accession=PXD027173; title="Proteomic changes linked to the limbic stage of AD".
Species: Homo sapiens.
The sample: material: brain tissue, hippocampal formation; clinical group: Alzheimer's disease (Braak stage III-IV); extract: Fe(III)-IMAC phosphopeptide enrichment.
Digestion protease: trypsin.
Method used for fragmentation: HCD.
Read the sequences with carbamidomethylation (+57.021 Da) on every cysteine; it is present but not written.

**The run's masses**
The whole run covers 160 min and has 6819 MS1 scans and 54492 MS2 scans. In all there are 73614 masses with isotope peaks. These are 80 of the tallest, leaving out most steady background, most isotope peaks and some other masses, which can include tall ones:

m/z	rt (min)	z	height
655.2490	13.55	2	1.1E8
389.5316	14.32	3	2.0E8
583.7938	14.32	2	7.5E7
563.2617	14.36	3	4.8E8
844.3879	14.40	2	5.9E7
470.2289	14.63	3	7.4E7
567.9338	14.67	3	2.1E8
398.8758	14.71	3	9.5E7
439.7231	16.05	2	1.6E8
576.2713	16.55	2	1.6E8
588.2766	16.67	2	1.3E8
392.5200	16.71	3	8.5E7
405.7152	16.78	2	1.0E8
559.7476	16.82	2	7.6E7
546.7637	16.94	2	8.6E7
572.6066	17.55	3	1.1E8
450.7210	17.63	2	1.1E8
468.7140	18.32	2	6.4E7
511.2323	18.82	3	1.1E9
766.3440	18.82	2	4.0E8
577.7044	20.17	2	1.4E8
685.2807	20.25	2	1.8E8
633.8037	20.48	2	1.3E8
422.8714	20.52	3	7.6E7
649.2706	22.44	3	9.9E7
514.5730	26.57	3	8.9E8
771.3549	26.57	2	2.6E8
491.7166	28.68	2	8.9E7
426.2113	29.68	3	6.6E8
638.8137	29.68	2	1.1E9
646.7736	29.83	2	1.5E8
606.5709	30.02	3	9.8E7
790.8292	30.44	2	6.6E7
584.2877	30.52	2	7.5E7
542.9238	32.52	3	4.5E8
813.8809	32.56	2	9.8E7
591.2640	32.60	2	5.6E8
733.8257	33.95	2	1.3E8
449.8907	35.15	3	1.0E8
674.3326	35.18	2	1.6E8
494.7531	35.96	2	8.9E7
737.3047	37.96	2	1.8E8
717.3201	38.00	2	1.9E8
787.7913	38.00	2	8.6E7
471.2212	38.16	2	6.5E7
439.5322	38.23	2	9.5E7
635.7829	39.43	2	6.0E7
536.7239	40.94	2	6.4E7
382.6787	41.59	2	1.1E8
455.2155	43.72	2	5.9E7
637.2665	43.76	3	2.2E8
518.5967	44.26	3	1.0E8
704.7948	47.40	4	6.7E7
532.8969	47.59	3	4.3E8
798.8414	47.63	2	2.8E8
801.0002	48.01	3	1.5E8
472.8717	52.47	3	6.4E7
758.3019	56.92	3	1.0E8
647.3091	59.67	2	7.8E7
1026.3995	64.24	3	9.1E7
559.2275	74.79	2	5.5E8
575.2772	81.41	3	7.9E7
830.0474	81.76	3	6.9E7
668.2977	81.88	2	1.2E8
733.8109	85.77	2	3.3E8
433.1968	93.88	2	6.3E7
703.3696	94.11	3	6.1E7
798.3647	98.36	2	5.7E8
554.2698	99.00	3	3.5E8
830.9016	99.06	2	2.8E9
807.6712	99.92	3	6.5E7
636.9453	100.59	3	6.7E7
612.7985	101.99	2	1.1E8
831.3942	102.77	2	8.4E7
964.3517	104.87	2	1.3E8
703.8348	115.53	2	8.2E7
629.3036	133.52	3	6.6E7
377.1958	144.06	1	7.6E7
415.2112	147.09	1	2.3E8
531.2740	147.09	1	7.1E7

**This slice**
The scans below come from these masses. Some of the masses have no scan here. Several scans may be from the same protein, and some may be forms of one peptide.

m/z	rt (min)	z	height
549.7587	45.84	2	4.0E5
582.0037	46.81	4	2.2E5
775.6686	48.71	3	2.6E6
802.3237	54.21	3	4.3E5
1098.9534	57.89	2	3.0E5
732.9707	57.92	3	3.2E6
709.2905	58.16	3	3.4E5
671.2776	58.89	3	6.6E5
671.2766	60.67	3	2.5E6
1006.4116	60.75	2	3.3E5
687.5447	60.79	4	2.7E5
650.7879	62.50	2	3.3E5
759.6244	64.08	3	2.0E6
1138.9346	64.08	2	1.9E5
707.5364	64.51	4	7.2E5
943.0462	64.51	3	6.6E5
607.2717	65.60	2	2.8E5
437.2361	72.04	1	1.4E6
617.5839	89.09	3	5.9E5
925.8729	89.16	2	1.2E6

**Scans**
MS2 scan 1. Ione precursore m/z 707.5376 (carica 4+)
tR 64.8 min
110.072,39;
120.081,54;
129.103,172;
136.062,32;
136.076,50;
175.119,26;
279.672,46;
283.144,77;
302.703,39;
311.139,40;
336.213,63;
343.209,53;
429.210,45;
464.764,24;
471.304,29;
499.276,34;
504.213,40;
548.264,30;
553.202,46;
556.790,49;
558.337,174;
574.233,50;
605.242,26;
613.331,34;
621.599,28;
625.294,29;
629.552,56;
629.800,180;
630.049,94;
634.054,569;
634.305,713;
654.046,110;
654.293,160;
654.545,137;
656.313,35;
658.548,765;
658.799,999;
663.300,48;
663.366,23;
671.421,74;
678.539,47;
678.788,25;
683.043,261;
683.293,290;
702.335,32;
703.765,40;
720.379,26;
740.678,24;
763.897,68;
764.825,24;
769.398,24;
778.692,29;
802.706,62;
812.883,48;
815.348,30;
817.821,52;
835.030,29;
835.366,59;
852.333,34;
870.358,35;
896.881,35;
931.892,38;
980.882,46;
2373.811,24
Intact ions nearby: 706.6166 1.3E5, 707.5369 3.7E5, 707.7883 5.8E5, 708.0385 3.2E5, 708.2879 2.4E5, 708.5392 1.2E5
Ion assignments: 683.293 -> prec-H3PO4++++ isotope; 683.043 -> prec-H3PO4++++; 558.337 -> y5-H3PO4; 671.421 -> y6-H3PO4; 336.213 -> y6-H3PO4++; 343.209 -> y3-H3PO4; 817.821 -> b14++; 812.883 -> y14-H3PO4++; 279.672 -> y5-H3PO4++; 553.202 -> b9++; 980.882 -> b17-H3PO4++; 429.210 -> b4; 504.213 -> b9-H3PO4++; 703.765 -> b12++; 110.072 -> imm(H); 870.358 -> b8-H3PO4; 656.313 -> y5; 852.333 -> b15-H3PO4++; 548.264 -> y9-H3PO4++; 471.304 -> y4-H3PO4; 605.242 -> b11-H3PO4++; 175.119 -> y1; 464.764 -> y8-H3PO4++; 769.398 -> y6
Peptide matches: {"KANDES(+79.97)NEHSDVIDS(+79.97)QELSKVS(+79.97)R": "probable"}
Protein: Osteopontin (SPP1, P10451)

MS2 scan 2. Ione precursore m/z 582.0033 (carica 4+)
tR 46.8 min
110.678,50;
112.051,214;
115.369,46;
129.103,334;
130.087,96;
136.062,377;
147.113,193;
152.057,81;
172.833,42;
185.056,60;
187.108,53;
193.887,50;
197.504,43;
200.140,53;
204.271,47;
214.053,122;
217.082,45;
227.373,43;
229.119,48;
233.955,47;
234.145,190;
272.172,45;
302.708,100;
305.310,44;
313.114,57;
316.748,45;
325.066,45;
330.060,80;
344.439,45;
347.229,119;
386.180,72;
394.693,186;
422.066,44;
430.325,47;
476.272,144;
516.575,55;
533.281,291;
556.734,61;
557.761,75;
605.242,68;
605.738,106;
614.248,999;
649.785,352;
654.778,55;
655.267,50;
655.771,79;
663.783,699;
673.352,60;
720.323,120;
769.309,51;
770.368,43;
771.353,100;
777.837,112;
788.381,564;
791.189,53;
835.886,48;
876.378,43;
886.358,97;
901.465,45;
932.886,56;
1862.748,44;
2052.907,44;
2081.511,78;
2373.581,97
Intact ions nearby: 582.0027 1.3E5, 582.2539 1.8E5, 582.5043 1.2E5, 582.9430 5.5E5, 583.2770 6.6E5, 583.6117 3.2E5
Ion assignments: 614.248 -> b11++; 663.783 -> b12++; 788.381 -> y7-H3PO4; 129.103 -> y1-H2O; 147.113 -> y1; 234.145 -> y2; 394.693 -> y7-H3PO4++; 476.272 -> y4; 720.323 -> b13++; 347.229 -> y3; 777.837 -> b14++; 605.738 -> b11-NH3++; 886.358 -> y7; 130.087 -> y1-NH3; 655.771 -> b12-NH3++ isotope; 605.242 -> b11-H2O++; 556.734 -> b10++; 673.352 -> y6-H3PO4; 654.778 -> b12-H2O++; 200.140 -> b2; 655.267 -> b12-NH3++; 229.119 -> int(ID); 901.465 -> y8-H3PO4; 217.082 -> int(ES); 876.378 -> b16-H3PO4++
Peptide matches: {"KANDESNEHSDVIDS(+79.97)QELSK": "confident"}
Protein: Osteopontin (SPP1, P10451)

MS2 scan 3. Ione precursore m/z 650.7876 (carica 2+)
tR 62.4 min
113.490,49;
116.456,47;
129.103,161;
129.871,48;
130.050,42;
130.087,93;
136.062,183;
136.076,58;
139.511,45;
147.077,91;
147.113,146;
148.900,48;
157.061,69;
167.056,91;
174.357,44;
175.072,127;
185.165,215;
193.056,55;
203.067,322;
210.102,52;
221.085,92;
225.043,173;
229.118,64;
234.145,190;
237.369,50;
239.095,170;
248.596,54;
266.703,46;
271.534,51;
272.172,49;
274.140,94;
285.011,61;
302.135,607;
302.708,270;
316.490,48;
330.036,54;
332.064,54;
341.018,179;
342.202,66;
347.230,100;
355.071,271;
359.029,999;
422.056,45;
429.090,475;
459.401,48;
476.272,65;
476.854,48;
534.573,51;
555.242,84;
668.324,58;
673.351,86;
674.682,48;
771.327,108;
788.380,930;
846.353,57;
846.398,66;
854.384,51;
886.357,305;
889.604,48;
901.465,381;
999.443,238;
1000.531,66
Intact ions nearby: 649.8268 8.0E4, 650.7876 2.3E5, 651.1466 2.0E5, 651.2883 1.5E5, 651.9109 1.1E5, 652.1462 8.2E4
Against scan 2, this peptide measures about 1024.42 Da lighter. The peaks in common include scan 2's y1, y2, y3, y4 and y7.
Ion assignments: 788.380 -> y7-H3PO4; 302.135 -> b3; 901.465 -> y8-H3PO4; 203.067 -> b2; 886.357 -> y7; 999.443 -> y8; 234.145 -> y2; 129.103 -> y1-H2O; 147.113 -> y1; 175.072 -> a2; 771.327 -> y6; 347.230 -> y3; 274.140 -> a3; 130.087 -> y1-NH3; 673.351 -> y6-H3PO4; 1000.531 -> y9-H3PO4; 476.272 -> y4; 229.118 -> int(ID)
Peptide matches: {"SDVIDS(+79.97)QELSK": "confident"}
Protein: Osteopontin (SPP1, P10451)

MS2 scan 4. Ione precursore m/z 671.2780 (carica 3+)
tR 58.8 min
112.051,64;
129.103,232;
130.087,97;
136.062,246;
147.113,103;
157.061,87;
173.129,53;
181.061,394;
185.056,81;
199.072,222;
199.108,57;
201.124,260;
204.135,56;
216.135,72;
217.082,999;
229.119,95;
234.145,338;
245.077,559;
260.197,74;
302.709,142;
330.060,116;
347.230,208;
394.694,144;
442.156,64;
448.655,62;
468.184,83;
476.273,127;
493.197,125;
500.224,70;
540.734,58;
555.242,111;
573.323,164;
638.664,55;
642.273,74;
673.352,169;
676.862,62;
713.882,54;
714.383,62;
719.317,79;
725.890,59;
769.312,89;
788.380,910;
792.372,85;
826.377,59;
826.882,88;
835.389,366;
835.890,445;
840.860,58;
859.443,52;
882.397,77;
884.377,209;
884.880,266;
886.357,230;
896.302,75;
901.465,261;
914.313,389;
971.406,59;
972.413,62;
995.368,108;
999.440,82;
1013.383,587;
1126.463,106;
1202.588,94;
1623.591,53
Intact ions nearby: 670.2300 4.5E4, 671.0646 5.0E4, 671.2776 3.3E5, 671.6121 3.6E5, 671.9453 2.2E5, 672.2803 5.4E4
Relative to scan 2, this peptide measures about 313.17 Da lighter. Recurring here: that scan's y1, y2, y3, y4 and y7.
Ion assignments: 217.082 -> a2; 788.380 -> y7-H3PO4; 1013.383 -> b9; 245.077 -> b2; 835.890 -> y15-H3PO4++ isotope; 914.313 -> b8; 835.389 -> y15-H3PO4++; 234.145 -> y2; 884.880 -> y15++ isotope; 901.465 -> y8-H3PO4; 201.124 -> int(LS); 129.103 -> y1-H2O; 886.357 -> y7; 884.377 -> y15++; 347.230 -> y3; 673.352 -> y6-H3PO4; 394.694 -> y7-H3PO4++; 476.273 -> y4; 995.368 -> b9-H2O; 1126.463 -> b10; 147.113 -> y1; 130.087 -> y1-NH3; 229.119 -> int(ID); 1202.588 -> y11-H3PO4; 468.184 -> int(SNEH); 999.440 -> y8; 719.317 -> y12++; 896.302 -> b8-H2O; 642.273 -> y11-NH3++; 216.135 -> y2-H2O; 500.224 -> y8++; 448.655 -> b8-H2O++; 840.860 -> y14++; 173.129 -> int(LS-CO)
Peptide matches: {"DESNEHSDVIDS(+79.97)QELSK": "confident"}
Protein: Osteopontin (SPP1, P10451)

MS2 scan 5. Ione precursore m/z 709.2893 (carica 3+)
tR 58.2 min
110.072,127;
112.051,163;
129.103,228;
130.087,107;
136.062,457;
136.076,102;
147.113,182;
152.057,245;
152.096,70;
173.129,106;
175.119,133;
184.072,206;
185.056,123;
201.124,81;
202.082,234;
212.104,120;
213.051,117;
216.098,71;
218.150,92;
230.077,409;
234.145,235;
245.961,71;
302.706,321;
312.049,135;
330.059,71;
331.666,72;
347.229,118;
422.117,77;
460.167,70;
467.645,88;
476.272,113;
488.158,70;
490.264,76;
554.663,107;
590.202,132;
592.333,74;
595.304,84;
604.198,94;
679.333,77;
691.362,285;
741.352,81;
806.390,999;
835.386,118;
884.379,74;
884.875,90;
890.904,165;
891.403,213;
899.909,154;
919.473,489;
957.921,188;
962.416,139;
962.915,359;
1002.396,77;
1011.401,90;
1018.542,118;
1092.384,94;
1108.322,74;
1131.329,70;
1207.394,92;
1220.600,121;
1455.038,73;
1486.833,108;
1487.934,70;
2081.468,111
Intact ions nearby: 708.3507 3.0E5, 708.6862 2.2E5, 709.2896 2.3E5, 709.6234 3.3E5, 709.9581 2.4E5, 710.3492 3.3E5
Against scan 4, the neutral mass is about 114.03 Da heavier. Recurring here: that scan's y1, y2, y3, y4 and y15++.
Ion assignments: 806.390 -> y7; 919.473 -> y8; 230.077 -> b2; 691.362 -> y6; 234.145 -> y2; 202.082 -> a2; 129.103 -> y1-H2O; 147.113 -> y1; 899.909 -> y16-H3PO4++; 110.072 -> imm(H); 1220.600 -> y11; 835.386 -> y15-H3PO4++; 1018.542 -> y9; 347.229 -> y3; 213.051 -> b2-NH3; 476.272 -> y4; 554.663 -> b9++; 130.087 -> y1-NH3; 173.129 -> int(LS-CO); 604.198 -> b10++; 1207.394 -> b10; 884.875 -> y15++ isotope; 201.124 -> int(LS); 679.333 -> y12++; 884.379 -> y15++; 1108.322 -> b9; 216.098 -> int(SQ); 460.167 -> int(DSQE)
Peptide matches: {"NDES(+79.97)NEHSDVIDSQELSK": "confident"}
Protein: Osteopontin (SPP1, P10451)

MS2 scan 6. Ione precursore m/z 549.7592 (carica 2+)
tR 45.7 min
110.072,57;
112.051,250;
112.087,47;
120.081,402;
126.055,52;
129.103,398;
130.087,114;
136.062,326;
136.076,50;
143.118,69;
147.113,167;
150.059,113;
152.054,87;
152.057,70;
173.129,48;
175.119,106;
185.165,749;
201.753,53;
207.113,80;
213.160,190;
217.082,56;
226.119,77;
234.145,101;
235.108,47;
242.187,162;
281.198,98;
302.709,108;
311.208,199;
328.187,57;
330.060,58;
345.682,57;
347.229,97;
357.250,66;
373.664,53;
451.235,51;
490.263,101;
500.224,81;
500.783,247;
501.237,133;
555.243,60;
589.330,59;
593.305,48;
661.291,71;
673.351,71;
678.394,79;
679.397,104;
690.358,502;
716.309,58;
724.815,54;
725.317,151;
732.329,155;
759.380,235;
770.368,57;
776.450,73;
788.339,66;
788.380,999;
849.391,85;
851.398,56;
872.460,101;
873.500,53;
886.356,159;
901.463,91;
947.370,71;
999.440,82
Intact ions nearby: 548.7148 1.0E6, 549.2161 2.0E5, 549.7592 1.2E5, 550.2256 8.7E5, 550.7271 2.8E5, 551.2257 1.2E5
Against scan 3, this peptide measures about 202.06 Da lighter. The peaks in common include that scan's y1, y2, y3, y7 and y8.
Ion assignments: 788.380 -> y7-H3PO4; 185.165 -> a2; 129.103 -> y1-H2O; 213.160 -> b2; 147.113 -> y1; 886.356 -> y7; 130.087 -> y1-NH3; 234.145 -> y2; 347.229 -> y3; 901.463 -> y8-H3PO4; 999.440 -> y8; 500.224 -> y8++; 673.351 -> y6-H3PO4; 328.187 -> b3; 451.235 -> y8-H3PO4++
Peptide matches: {"VIDS(+79.97)QELSK": "confident"}
Protein: Osteopontin (SPP1, P10451)

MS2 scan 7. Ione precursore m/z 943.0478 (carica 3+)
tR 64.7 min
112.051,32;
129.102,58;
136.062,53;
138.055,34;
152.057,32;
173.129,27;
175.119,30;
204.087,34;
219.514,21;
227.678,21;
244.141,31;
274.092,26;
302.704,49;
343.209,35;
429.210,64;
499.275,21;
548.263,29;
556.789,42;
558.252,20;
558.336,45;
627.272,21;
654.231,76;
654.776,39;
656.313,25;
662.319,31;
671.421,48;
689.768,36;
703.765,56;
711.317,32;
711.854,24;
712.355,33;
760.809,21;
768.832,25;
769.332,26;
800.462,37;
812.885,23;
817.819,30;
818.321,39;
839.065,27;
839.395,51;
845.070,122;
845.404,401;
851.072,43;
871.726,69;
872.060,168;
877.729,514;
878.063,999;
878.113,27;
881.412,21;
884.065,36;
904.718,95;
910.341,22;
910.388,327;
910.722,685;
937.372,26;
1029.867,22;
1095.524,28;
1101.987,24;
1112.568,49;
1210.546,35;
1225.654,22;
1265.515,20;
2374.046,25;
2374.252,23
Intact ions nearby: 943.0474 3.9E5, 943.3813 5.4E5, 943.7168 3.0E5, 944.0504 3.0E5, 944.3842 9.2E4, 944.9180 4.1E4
The same neutral mass as scan 1, at another charge and at about the same time. Shared peaks include that scan's b4, b12++, b14++, y1 and y5.
Ion assignments: 910.722 -> prec-H3PO4+++ isotope; 910.388 -> prec-H3PO4+++; 654.231 -> b11++; 429.210 -> b4; 703.765 -> b12++; 671.421 -> y6-H3PO4; 558.336 -> y5-H3PO4; 818.321 -> b14++ isotope; 800.462 -> y7-H3PO4; 1210.546 -> y10-H3PO4; 343.209 -> y3-H3PO4; 712.355 -> y12-H3PO4++ isotope; 244.141 -> y2-H3PO4; 662.319 -> y11-H3PO4++; 817.819 -> b14++; 175.119 -> y1; 548.263 -> y9-H3PO4++; 1095.524 -> y9-H3PO4; 769.332 -> b14-H3PO4++ isotope; 937.372 -> prec-NH3+++; 768.832 -> b14-H3PO4++; 656.313 -> y5; 711.854 -> y12-H3PO4++; 812.885 -> y14-H3PO4++; 1029.867 -> b17++; 627.272 -> b6-H3PO4; 881.412 -> y7-NH3; 1265.515 -> y21-H3PO4++; 558.252 -> b5
Peptide matches: {"KANDES(+79.97)NEHSDVIDS(+79.97)QELSKVS(+79.97)R": "probable"}
Protein: Osteopontin (SPP1, P10451)

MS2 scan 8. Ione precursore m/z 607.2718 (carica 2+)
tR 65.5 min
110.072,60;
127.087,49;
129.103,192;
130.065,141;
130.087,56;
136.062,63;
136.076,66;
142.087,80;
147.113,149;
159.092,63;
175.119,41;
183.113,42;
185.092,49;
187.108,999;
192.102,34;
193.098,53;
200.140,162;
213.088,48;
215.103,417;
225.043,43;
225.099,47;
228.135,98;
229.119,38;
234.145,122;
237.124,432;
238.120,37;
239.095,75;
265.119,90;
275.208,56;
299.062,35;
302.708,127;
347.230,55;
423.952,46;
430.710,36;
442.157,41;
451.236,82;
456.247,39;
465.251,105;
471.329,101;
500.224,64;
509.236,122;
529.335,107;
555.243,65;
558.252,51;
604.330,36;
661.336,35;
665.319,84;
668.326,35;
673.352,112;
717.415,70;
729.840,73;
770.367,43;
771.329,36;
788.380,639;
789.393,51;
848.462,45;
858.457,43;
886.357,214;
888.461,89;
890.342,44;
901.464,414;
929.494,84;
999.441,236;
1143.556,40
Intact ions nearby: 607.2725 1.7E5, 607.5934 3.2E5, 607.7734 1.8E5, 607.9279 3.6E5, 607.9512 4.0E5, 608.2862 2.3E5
Against scan 3, this peptide measures about 87.03 Da lighter. Recurring here: that scan's y1, y2, y3, y6, y7 and y8. Shifted by that mass: that scan's b3 to 215.103 (b2 here).
Ion assignments: 187.108 -> a2; 788.380 -> y7-H3PO4; 215.103 -> b2; 901.464 -> y8-H3PO4; 999.441 -> y8; 886.357 -> y7; 129.103 -> y1-H2O; 147.113 -> y1; 234.145 -> y2; 673.352 -> y6-H3PO4; 451.236 -> y8-H3PO4++; 500.224 -> y8++; 130.087 -> y1-NH3; 347.230 -> y3; 229.119 -> int(ID); 771.329 -> y6; 604.330 -> y5
Peptide matches: {"DVIDS(+79.97)QELSK": "confident"}
Protein: Osteopontin (SPP1, P10451)

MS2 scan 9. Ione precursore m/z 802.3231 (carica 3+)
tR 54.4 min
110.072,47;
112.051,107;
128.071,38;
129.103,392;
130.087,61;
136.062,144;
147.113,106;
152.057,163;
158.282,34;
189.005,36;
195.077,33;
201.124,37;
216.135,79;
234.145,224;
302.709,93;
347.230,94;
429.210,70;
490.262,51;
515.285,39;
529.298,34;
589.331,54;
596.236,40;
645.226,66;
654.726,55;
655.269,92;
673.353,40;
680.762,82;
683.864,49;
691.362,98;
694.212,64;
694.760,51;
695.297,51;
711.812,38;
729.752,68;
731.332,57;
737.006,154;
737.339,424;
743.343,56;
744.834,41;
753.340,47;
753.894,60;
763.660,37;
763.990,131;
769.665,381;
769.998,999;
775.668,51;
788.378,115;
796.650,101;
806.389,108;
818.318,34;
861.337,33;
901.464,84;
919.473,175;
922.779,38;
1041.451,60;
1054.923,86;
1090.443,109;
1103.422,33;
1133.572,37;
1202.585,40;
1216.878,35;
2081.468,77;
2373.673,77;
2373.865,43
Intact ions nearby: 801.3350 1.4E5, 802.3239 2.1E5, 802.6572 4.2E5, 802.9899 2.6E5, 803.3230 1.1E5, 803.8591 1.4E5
Compared with scan 2, this peptide measures about 79.96 Da heavier. Recurring here: scan 2's y1, y2 and y3.
Ion assignments: 769.998 -> prec-H3PO4+++ isotope; 129.103 -> y1-H2O; 769.665 -> prec-H3PO4+++; 234.145 -> y2; 919.473 -> y8; 788.378 -> y7-H2O; 806.389 -> y7; 147.113 -> y1; 796.650 -> prec-NH3+++; 691.362 -> y6; 347.230 -> y3; 901.464 -> y8-H2O; 216.135 -> y2-H2O; 429.210 -> b4; 645.226 -> b11-H3PO4++; 694.212 -> b11++; 130.087 -> y1-NH3; 694.760 -> b12-H3PO4++; 110.072 -> imm(H); 1202.585 -> y11-H3PO4; 673.353 -> y6-H2O; 1133.572 -> y10; 1103.422 -> y18++
Peptide matches: {"KANDES(+79.97)NEHS(+79.97)DVIDSQELSK": "confident"}
Protein: Osteopontin (SPP1, P10451)

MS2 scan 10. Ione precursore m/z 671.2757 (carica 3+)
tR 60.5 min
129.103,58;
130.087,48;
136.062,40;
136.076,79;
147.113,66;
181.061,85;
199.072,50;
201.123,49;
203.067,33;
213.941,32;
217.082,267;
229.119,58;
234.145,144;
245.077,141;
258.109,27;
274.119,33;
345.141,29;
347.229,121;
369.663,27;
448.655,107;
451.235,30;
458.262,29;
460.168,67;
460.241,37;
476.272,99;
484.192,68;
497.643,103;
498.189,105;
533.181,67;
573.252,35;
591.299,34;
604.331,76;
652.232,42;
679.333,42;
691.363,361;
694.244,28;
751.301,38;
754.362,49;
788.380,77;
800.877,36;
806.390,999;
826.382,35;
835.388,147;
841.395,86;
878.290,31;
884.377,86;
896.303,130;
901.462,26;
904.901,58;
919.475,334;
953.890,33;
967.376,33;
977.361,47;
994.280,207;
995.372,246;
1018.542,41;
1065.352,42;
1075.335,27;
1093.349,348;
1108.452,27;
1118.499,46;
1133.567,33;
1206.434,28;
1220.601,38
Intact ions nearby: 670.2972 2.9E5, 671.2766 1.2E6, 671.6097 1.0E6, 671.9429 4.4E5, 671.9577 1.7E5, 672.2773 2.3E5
The same precursor as scan 4, but 2 min later. A modification may sit on another residue here, which would move the fragments between the two sites. Recurring here: that scan's b2, y1, y2, y3, y4 and y15++.
Ion assignments: 806.390 -> y7; 691.363 -> y6; 1093.349 -> b9; 919.475 -> y8; 217.082 -> a2; 995.372 -> b9-H3PO4; 994.280 -> b8; 835.388 -> y15-H3PO4++; 234.145 -> y2; 245.077 -> b2; 896.303 -> b8-H3PO4; 347.229 -> y3; 448.655 -> b8-H3PO4++; 498.189 -> b9-H3PO4++; 497.643 -> b8++; 476.272 -> y4; 884.377 -> y15++; 788.380 -> y7-H2O; 604.331 -> y5; 460.168 -> int(DSQE); 147.113 -> y1; 229.119 -> int(ID); 129.103 -> y1-H2O; 201.123 -> int(LS); 130.087 -> y1-NH3; 679.333 -> y12++; 1065.352 -> a9; 652.232 -> b11-H2O++; 1018.542 -> y9; 1220.601 -> y11; 460.241 -> y8++; 800.877 -> y14++; 203.067 -> int(SD); 1133.567 -> y10; 451.235 -> y8-H2O++; 345.141 -> int(SQE); 458.262 -> y4-H2O; 1206.434 -> b10; 694.244 -> b6-H3PO4; 1108.452 -> b10-H3PO4; 258.109 -> int(QE); 1075.335 -> b9-H2O; 901.462 -> y8-H2O
Peptide matches: {"DES(+79.97)NEHSDVIDSQELSK": "confident"}
Protein: Osteopontin (SPP1, P10451)

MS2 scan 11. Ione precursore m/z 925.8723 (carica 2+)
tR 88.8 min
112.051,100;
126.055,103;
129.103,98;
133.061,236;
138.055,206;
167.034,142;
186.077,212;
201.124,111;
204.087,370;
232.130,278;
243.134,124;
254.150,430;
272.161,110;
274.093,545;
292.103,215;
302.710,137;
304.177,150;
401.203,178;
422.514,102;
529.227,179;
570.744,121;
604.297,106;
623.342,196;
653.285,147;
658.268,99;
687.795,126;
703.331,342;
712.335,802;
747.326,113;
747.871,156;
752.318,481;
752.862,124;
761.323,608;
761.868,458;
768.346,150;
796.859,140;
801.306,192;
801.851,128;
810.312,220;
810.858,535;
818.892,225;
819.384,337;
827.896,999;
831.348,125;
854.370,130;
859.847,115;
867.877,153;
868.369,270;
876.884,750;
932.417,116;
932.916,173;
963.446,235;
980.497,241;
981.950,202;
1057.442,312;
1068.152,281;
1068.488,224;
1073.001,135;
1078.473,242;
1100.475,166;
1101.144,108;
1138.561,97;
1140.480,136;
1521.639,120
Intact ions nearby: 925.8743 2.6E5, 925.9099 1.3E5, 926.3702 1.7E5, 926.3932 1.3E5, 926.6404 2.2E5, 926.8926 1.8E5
Ion assignments: 876.884 -> prec-H3PO4++; 761.323 -> b13-H3PO4++; 810.858 -> b14-H3PO4++; 232.130 -> y2; 1078.473 -> b8; 980.497 -> b8-H3PO4; 133.061 -> y1; 963.446 -> b7; 810.312 -> b13++; 623.342 -> b5-H3PO4; 801.306 -> b13-H2O++; 304.177 -> b2; 653.285 -> b11-H3PO4++; 1521.639 -> b13-H3PO4; 859.847 -> b14++; 1138.561 -> b10-H3PO4
Peptide matches: {"FRIS(+79.97)HELDSAS(+79.97)SEVN": "probable", "FRIS(+79.97)HELDSASS(+79.97)EVN": "unlikely", "FRIS(+79.97)HELDS(+79.97)ASSEVN": "unlikely"}
Protein: Osteopontin (SPP1, P10451)

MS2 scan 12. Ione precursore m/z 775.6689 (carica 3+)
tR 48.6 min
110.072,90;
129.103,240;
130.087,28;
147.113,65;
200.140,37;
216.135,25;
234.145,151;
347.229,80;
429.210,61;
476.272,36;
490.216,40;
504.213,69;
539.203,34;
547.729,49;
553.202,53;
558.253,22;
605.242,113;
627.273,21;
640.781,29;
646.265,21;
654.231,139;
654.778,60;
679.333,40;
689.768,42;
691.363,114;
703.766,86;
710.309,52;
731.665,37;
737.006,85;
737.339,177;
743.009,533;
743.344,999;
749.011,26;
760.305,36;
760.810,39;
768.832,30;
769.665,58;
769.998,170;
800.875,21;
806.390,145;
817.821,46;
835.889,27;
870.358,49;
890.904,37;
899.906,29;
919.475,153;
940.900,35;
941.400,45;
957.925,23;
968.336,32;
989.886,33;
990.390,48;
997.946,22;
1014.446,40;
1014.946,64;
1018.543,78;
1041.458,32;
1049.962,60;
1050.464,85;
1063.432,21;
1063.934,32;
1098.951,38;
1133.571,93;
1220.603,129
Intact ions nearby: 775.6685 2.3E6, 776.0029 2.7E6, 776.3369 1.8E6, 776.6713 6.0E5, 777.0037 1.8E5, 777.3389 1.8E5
Same neutral mass as scan 2, at another charge, but 2 min later. A modification may sit on another residue here, which would move the fragments between the two sites. Recurring here: scan 2's b2, y1, y2, y3 and y4.
Ion assignments: 743.344 -> prec-H3PO4+++ isotope; 743.009 -> prec-H3PO4+++; 129.103 -> y1-H2O; 769.998 -> prec-NH3+++; 919.475 -> y8; 234.145 -> y2; 806.390 -> y7; 654.231 -> b11++; 1220.603 -> y11; 691.363 -> y6; 605.242 -> b11-H3PO4++; 1133.571 -> y10; 110.072 -> imm(H); 703.766 -> b12++; 1050.464 -> y19-H3PO4++ isotope; 347.229 -> y3; 1018.543 -> y9; 504.213 -> b9-H3PO4++; 147.113 -> y1; 1014.946 -> y18-H3PO4++ isotope; 429.210 -> b4; 1049.962 -> y19-H3PO4++; 654.778 -> b12-H3PO4++; 769.665 -> prec-H2O+++; 553.202 -> b9++; 870.358 -> b8-H3PO4; 547.729 -> b10-H3PO4++; 990.390 -> b17++ isotope; 817.821 -> b14++; 941.400 -> b17-H3PO4++ isotope; 1014.446 -> y18-H3PO4++; 679.333 -> y12++; 760.810 -> b13++ isotope; 1098.951 -> y19++; 200.140 -> b2; 476.272 -> y4; 760.305 -> b13++; 940.900 -> b17-H3PO4++; 989.886 -> b17++; 968.336 -> b8; 1063.934 -> y18++ isotope; 768.832 -> b14-H3PO4++; 899.906 -> y16-H3PO4++; 130.087 -> y1-NH3; 216.135 -> y2-H2O; 558.253 -> b5; 627.273 -> b6-H3PO4; 800.875 -> y14++; 1063.432 -> y18++
Peptide matches: {"KANDES(+79.97)NEHSDVIDSQELSK": "confident"}
Protein: Osteopontin (SPP1, P10451)

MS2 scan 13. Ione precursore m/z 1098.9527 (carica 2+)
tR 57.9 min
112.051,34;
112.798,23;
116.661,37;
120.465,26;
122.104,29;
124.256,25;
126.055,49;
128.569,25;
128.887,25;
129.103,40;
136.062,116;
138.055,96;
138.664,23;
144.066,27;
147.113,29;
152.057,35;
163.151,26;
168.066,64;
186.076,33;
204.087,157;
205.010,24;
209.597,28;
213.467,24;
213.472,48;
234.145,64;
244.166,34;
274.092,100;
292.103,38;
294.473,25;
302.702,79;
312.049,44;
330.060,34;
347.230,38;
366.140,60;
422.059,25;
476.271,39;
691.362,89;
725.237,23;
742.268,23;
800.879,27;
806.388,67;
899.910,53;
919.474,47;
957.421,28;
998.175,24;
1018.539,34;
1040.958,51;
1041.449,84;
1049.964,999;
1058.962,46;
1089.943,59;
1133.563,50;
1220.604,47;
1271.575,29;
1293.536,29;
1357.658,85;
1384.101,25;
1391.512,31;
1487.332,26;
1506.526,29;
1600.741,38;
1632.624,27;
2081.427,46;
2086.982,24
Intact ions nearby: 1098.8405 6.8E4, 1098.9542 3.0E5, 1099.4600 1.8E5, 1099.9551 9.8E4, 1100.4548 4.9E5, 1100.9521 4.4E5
Compared with scan 5, the neutral mass is about 71.04 Da heavier. Recurring here: scan 5's y2, y3, y4, y6, y7, y8, y9 and y11.
Ion assignments: 1049.964 -> prec-H3PO4++; 691.362 -> y6; 1357.658 -> y12; 806.388 -> y7; 234.145 -> y2; 1089.943 -> prec-H2O++; 899.910 -> y16-H3PO4++; 1133.563 -> y10; 919.474 -> y8; 1220.604 -> y11; 129.103 -> y1-H2O; 476.271 -> y4; 1600.741 -> y14; 347.230 -> y3; 1018.539 -> y9; 1391.512 -> b12; 1293.536 -> b12-H3PO4; 147.113 -> y1; 1506.526 -> b13; 957.421 -> y17-H3PO4++; 800.879 -> y14++; 742.268 -> b7-H3PO4
Peptide matches: {"ANDES(+79.97)NEHSDVIDSQELSK": "confident"}
Protein: Osteopontin (SPP1, P10451)

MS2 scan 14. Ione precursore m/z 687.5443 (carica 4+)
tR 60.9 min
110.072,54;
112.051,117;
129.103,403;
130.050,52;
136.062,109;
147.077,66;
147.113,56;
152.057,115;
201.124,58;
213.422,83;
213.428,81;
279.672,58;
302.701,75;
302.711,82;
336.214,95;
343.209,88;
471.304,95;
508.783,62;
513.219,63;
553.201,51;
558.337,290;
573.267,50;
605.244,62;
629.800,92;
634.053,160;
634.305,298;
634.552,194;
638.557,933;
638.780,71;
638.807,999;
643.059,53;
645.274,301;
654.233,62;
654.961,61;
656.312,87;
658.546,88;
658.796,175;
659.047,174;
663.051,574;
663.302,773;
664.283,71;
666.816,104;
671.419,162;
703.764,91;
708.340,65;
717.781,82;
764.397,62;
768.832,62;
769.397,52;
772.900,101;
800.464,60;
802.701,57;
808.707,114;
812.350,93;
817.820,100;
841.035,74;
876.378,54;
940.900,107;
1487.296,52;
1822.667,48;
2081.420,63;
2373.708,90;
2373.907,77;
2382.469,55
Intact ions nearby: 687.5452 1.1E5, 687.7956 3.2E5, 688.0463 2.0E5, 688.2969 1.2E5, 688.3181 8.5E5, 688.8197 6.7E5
Ion assignments: none
Peptide matches: no peptide assigned

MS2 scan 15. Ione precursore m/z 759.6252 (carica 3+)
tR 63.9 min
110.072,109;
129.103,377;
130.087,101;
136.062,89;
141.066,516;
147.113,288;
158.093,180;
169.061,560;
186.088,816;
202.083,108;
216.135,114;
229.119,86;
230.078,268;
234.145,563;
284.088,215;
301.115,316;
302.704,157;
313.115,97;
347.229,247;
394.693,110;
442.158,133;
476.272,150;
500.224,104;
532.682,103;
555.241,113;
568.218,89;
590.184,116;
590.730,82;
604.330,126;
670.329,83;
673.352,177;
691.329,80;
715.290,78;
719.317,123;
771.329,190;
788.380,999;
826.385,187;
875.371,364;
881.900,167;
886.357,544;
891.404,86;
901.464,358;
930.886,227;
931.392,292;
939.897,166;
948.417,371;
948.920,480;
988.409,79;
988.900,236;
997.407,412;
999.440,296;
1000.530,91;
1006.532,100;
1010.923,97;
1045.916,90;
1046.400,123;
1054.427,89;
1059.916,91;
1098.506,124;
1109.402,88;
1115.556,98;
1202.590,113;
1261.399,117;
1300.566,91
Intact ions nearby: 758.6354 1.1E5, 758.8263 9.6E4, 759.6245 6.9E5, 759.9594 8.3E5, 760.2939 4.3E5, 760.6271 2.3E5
Compared with scan 13, the neutral mass is about 79.96 Da heavier. The peaks in common include scan 13's y1, y2, y3 and y4. Moved by the same mass: that scan's y6 to 771.329, y7 to 886.357, y8 to 999.440, y9 to 1098.506, y11 to 1300.566.
Ion assignments: 788.380 -> y7-H3PO4; 186.088 -> b2; 234.145 -> y2; 169.061 -> b2-NH3; 886.357 -> y7; 997.407 -> y17-H3PO4++; 129.103 -> y1-H2O; 875.371 -> y15-H3PO4++; 901.464 -> y8-H3PO4; 301.115 -> b3; 999.440 -> y8; 147.113 -> y1; 230.078 -> int(ND); 347.229 -> y3; 284.088 -> b3-NH3; 771.329 -> y6; 158.093 -> a2; 673.352 -> y6-H3PO4; 939.897 -> y16-H3PO4++; 476.272 -> y4; 604.330 -> y5; 1098.506 -> y9; 1046.400 -> y17++; 719.317 -> y12++; 1261.399 -> b11-NH3; 590.184 -> b10++; 216.135 -> y2-H2O; 1202.590 -> y11-H3PO4; 394.693 -> y7-H3PO4++; 110.072 -> imm(H); 202.083 -> int(ND-CO); 500.224 -> y8++; 130.087 -> y1-NH3; 1115.556 -> y10-H3PO4; 1300.566 -> y11; 1000.530 -> y9-H3PO4; 1054.427 -> y18-H3PO4++; 229.119 -> int(ID); 670.329 -> y12-H3PO4++; 590.730 -> b11-H3PO4++
Peptide matches: {"ANDES(+79.97)NEHSDVIDS(+79.97)QELSK": "confident"}
Protein: Osteopontin (SPP1, P10451)

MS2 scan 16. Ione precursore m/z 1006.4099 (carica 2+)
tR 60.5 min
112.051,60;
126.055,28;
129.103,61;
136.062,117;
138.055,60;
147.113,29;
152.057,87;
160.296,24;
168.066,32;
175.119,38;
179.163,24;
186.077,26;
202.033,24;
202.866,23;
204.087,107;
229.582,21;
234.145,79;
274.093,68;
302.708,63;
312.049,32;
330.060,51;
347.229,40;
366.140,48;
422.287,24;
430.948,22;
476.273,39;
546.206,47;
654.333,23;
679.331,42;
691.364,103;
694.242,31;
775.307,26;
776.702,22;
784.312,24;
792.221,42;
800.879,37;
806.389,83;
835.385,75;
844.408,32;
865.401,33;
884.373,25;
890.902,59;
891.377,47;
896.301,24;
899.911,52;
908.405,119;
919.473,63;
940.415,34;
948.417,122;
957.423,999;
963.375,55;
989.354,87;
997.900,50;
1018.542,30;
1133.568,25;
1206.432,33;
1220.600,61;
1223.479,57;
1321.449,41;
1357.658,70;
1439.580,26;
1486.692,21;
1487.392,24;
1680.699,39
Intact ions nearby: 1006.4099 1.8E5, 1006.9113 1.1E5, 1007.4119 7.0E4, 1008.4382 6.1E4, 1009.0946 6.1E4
The same neutral mass as scan 10, in a different charge state and at about the same time. Shared peaks include scan 10's y7, y8, y9, y10, y11, y12++, y14++ and y15++.
Ion assignments: 957.423 -> prec-H3PO4++; 691.364 -> y6; 806.389 -> y7; 234.145 -> y2; 835.385 -> y15-H3PO4++; 1357.658 -> y12; 919.473 -> y8; 129.103 -> y1-H2O; 1220.600 -> y11; 1223.479 -> b11-H3PO4; 899.911 -> y16-H3PO4++; 997.900 -> prec-NH3++; 679.331 -> y12++; 792.221 -> b6; 1321.449 -> b11; 347.229 -> y3; 1680.699 -> b15-H3PO4; 476.273 -> y4; 800.879 -> y14++; 1206.432 -> b10; 694.242 -> b6-H3PO4; 1018.542 -> y9; 147.113 -> y1; 1133.568 -> y10; 884.373 -> y15++; 896.301 -> b8-H3PO4; 784.312 -> b14-H3PO4++; 1486.692 -> y13
Peptide matches: {"DES(+79.97)NEHSDVIDSQELSK": "confident"}
Protein: Osteopontin (SPP1, P10451)

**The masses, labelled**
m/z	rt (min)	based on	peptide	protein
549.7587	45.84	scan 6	VIDS(+79.97)QELSK	SPP1
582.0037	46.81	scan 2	KANDESNEHSDVIDS(+79.97)QELSK	SPP1
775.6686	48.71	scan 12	KANDES(+79.97)NEHSDVIDSQELSK	SPP1
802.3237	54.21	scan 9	KANDES(+79.97)NEHS(+79.97)DVIDSQELSK	SPP1
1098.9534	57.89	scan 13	ANDES(+79.97)NEHSDVIDSQELSK	SPP1
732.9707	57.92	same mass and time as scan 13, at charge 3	ANDES(+79.97)NEHSDVIDSQELSK	SPP1
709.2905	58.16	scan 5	NDES(+79.97)NEHSDVIDSQELSK	SPP1
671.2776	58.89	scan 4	DESNEHSDVIDS(+79.97)QELSK	SPP1
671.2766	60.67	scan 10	DES(+79.97)NEHSDVIDSQELSK	SPP1
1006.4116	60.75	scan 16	DES(+79.97)NEHSDVIDSQELSK	SPP1
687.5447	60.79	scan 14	unassigned	-
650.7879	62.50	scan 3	SDVIDS(+79.97)QELSK	SPP1
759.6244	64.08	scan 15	ANDES(+79.97)NEHSDVIDS(+79.97)QELSK	SPP1
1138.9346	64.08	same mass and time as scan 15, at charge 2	ANDES(+79.97)NEHSDVIDS(+79.97)QELSK	SPP1
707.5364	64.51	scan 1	KANDES(+79.97)NEHSDVIDS(+79.97)QELSKVS(+79.97)R	SPP1
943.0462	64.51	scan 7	KANDES(+79.97)NEHSDVIDS(+79.97)QELSKVS(+79.97)R	SPP1
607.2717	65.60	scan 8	DVIDS(+79.97)QELSK	SPP1
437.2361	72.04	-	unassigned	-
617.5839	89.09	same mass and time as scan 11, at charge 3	FRIS(+79.97)HELDSAS(+79.97)SEVN (site uncertain)	SPP1
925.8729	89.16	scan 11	FRIS(+79.97)HELDSAS(+79.97)SEVN (site uncertain)	SPP1

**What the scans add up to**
- Scans 1, 2, 3, 4, 5, 6, 7, 8, 9, 10, 11, 12, 13, 15 and 16: 9 peptides of Osteopontin (SPP1, P10451). These scans cover residues 249-271 and 300-314 of its 314 residues.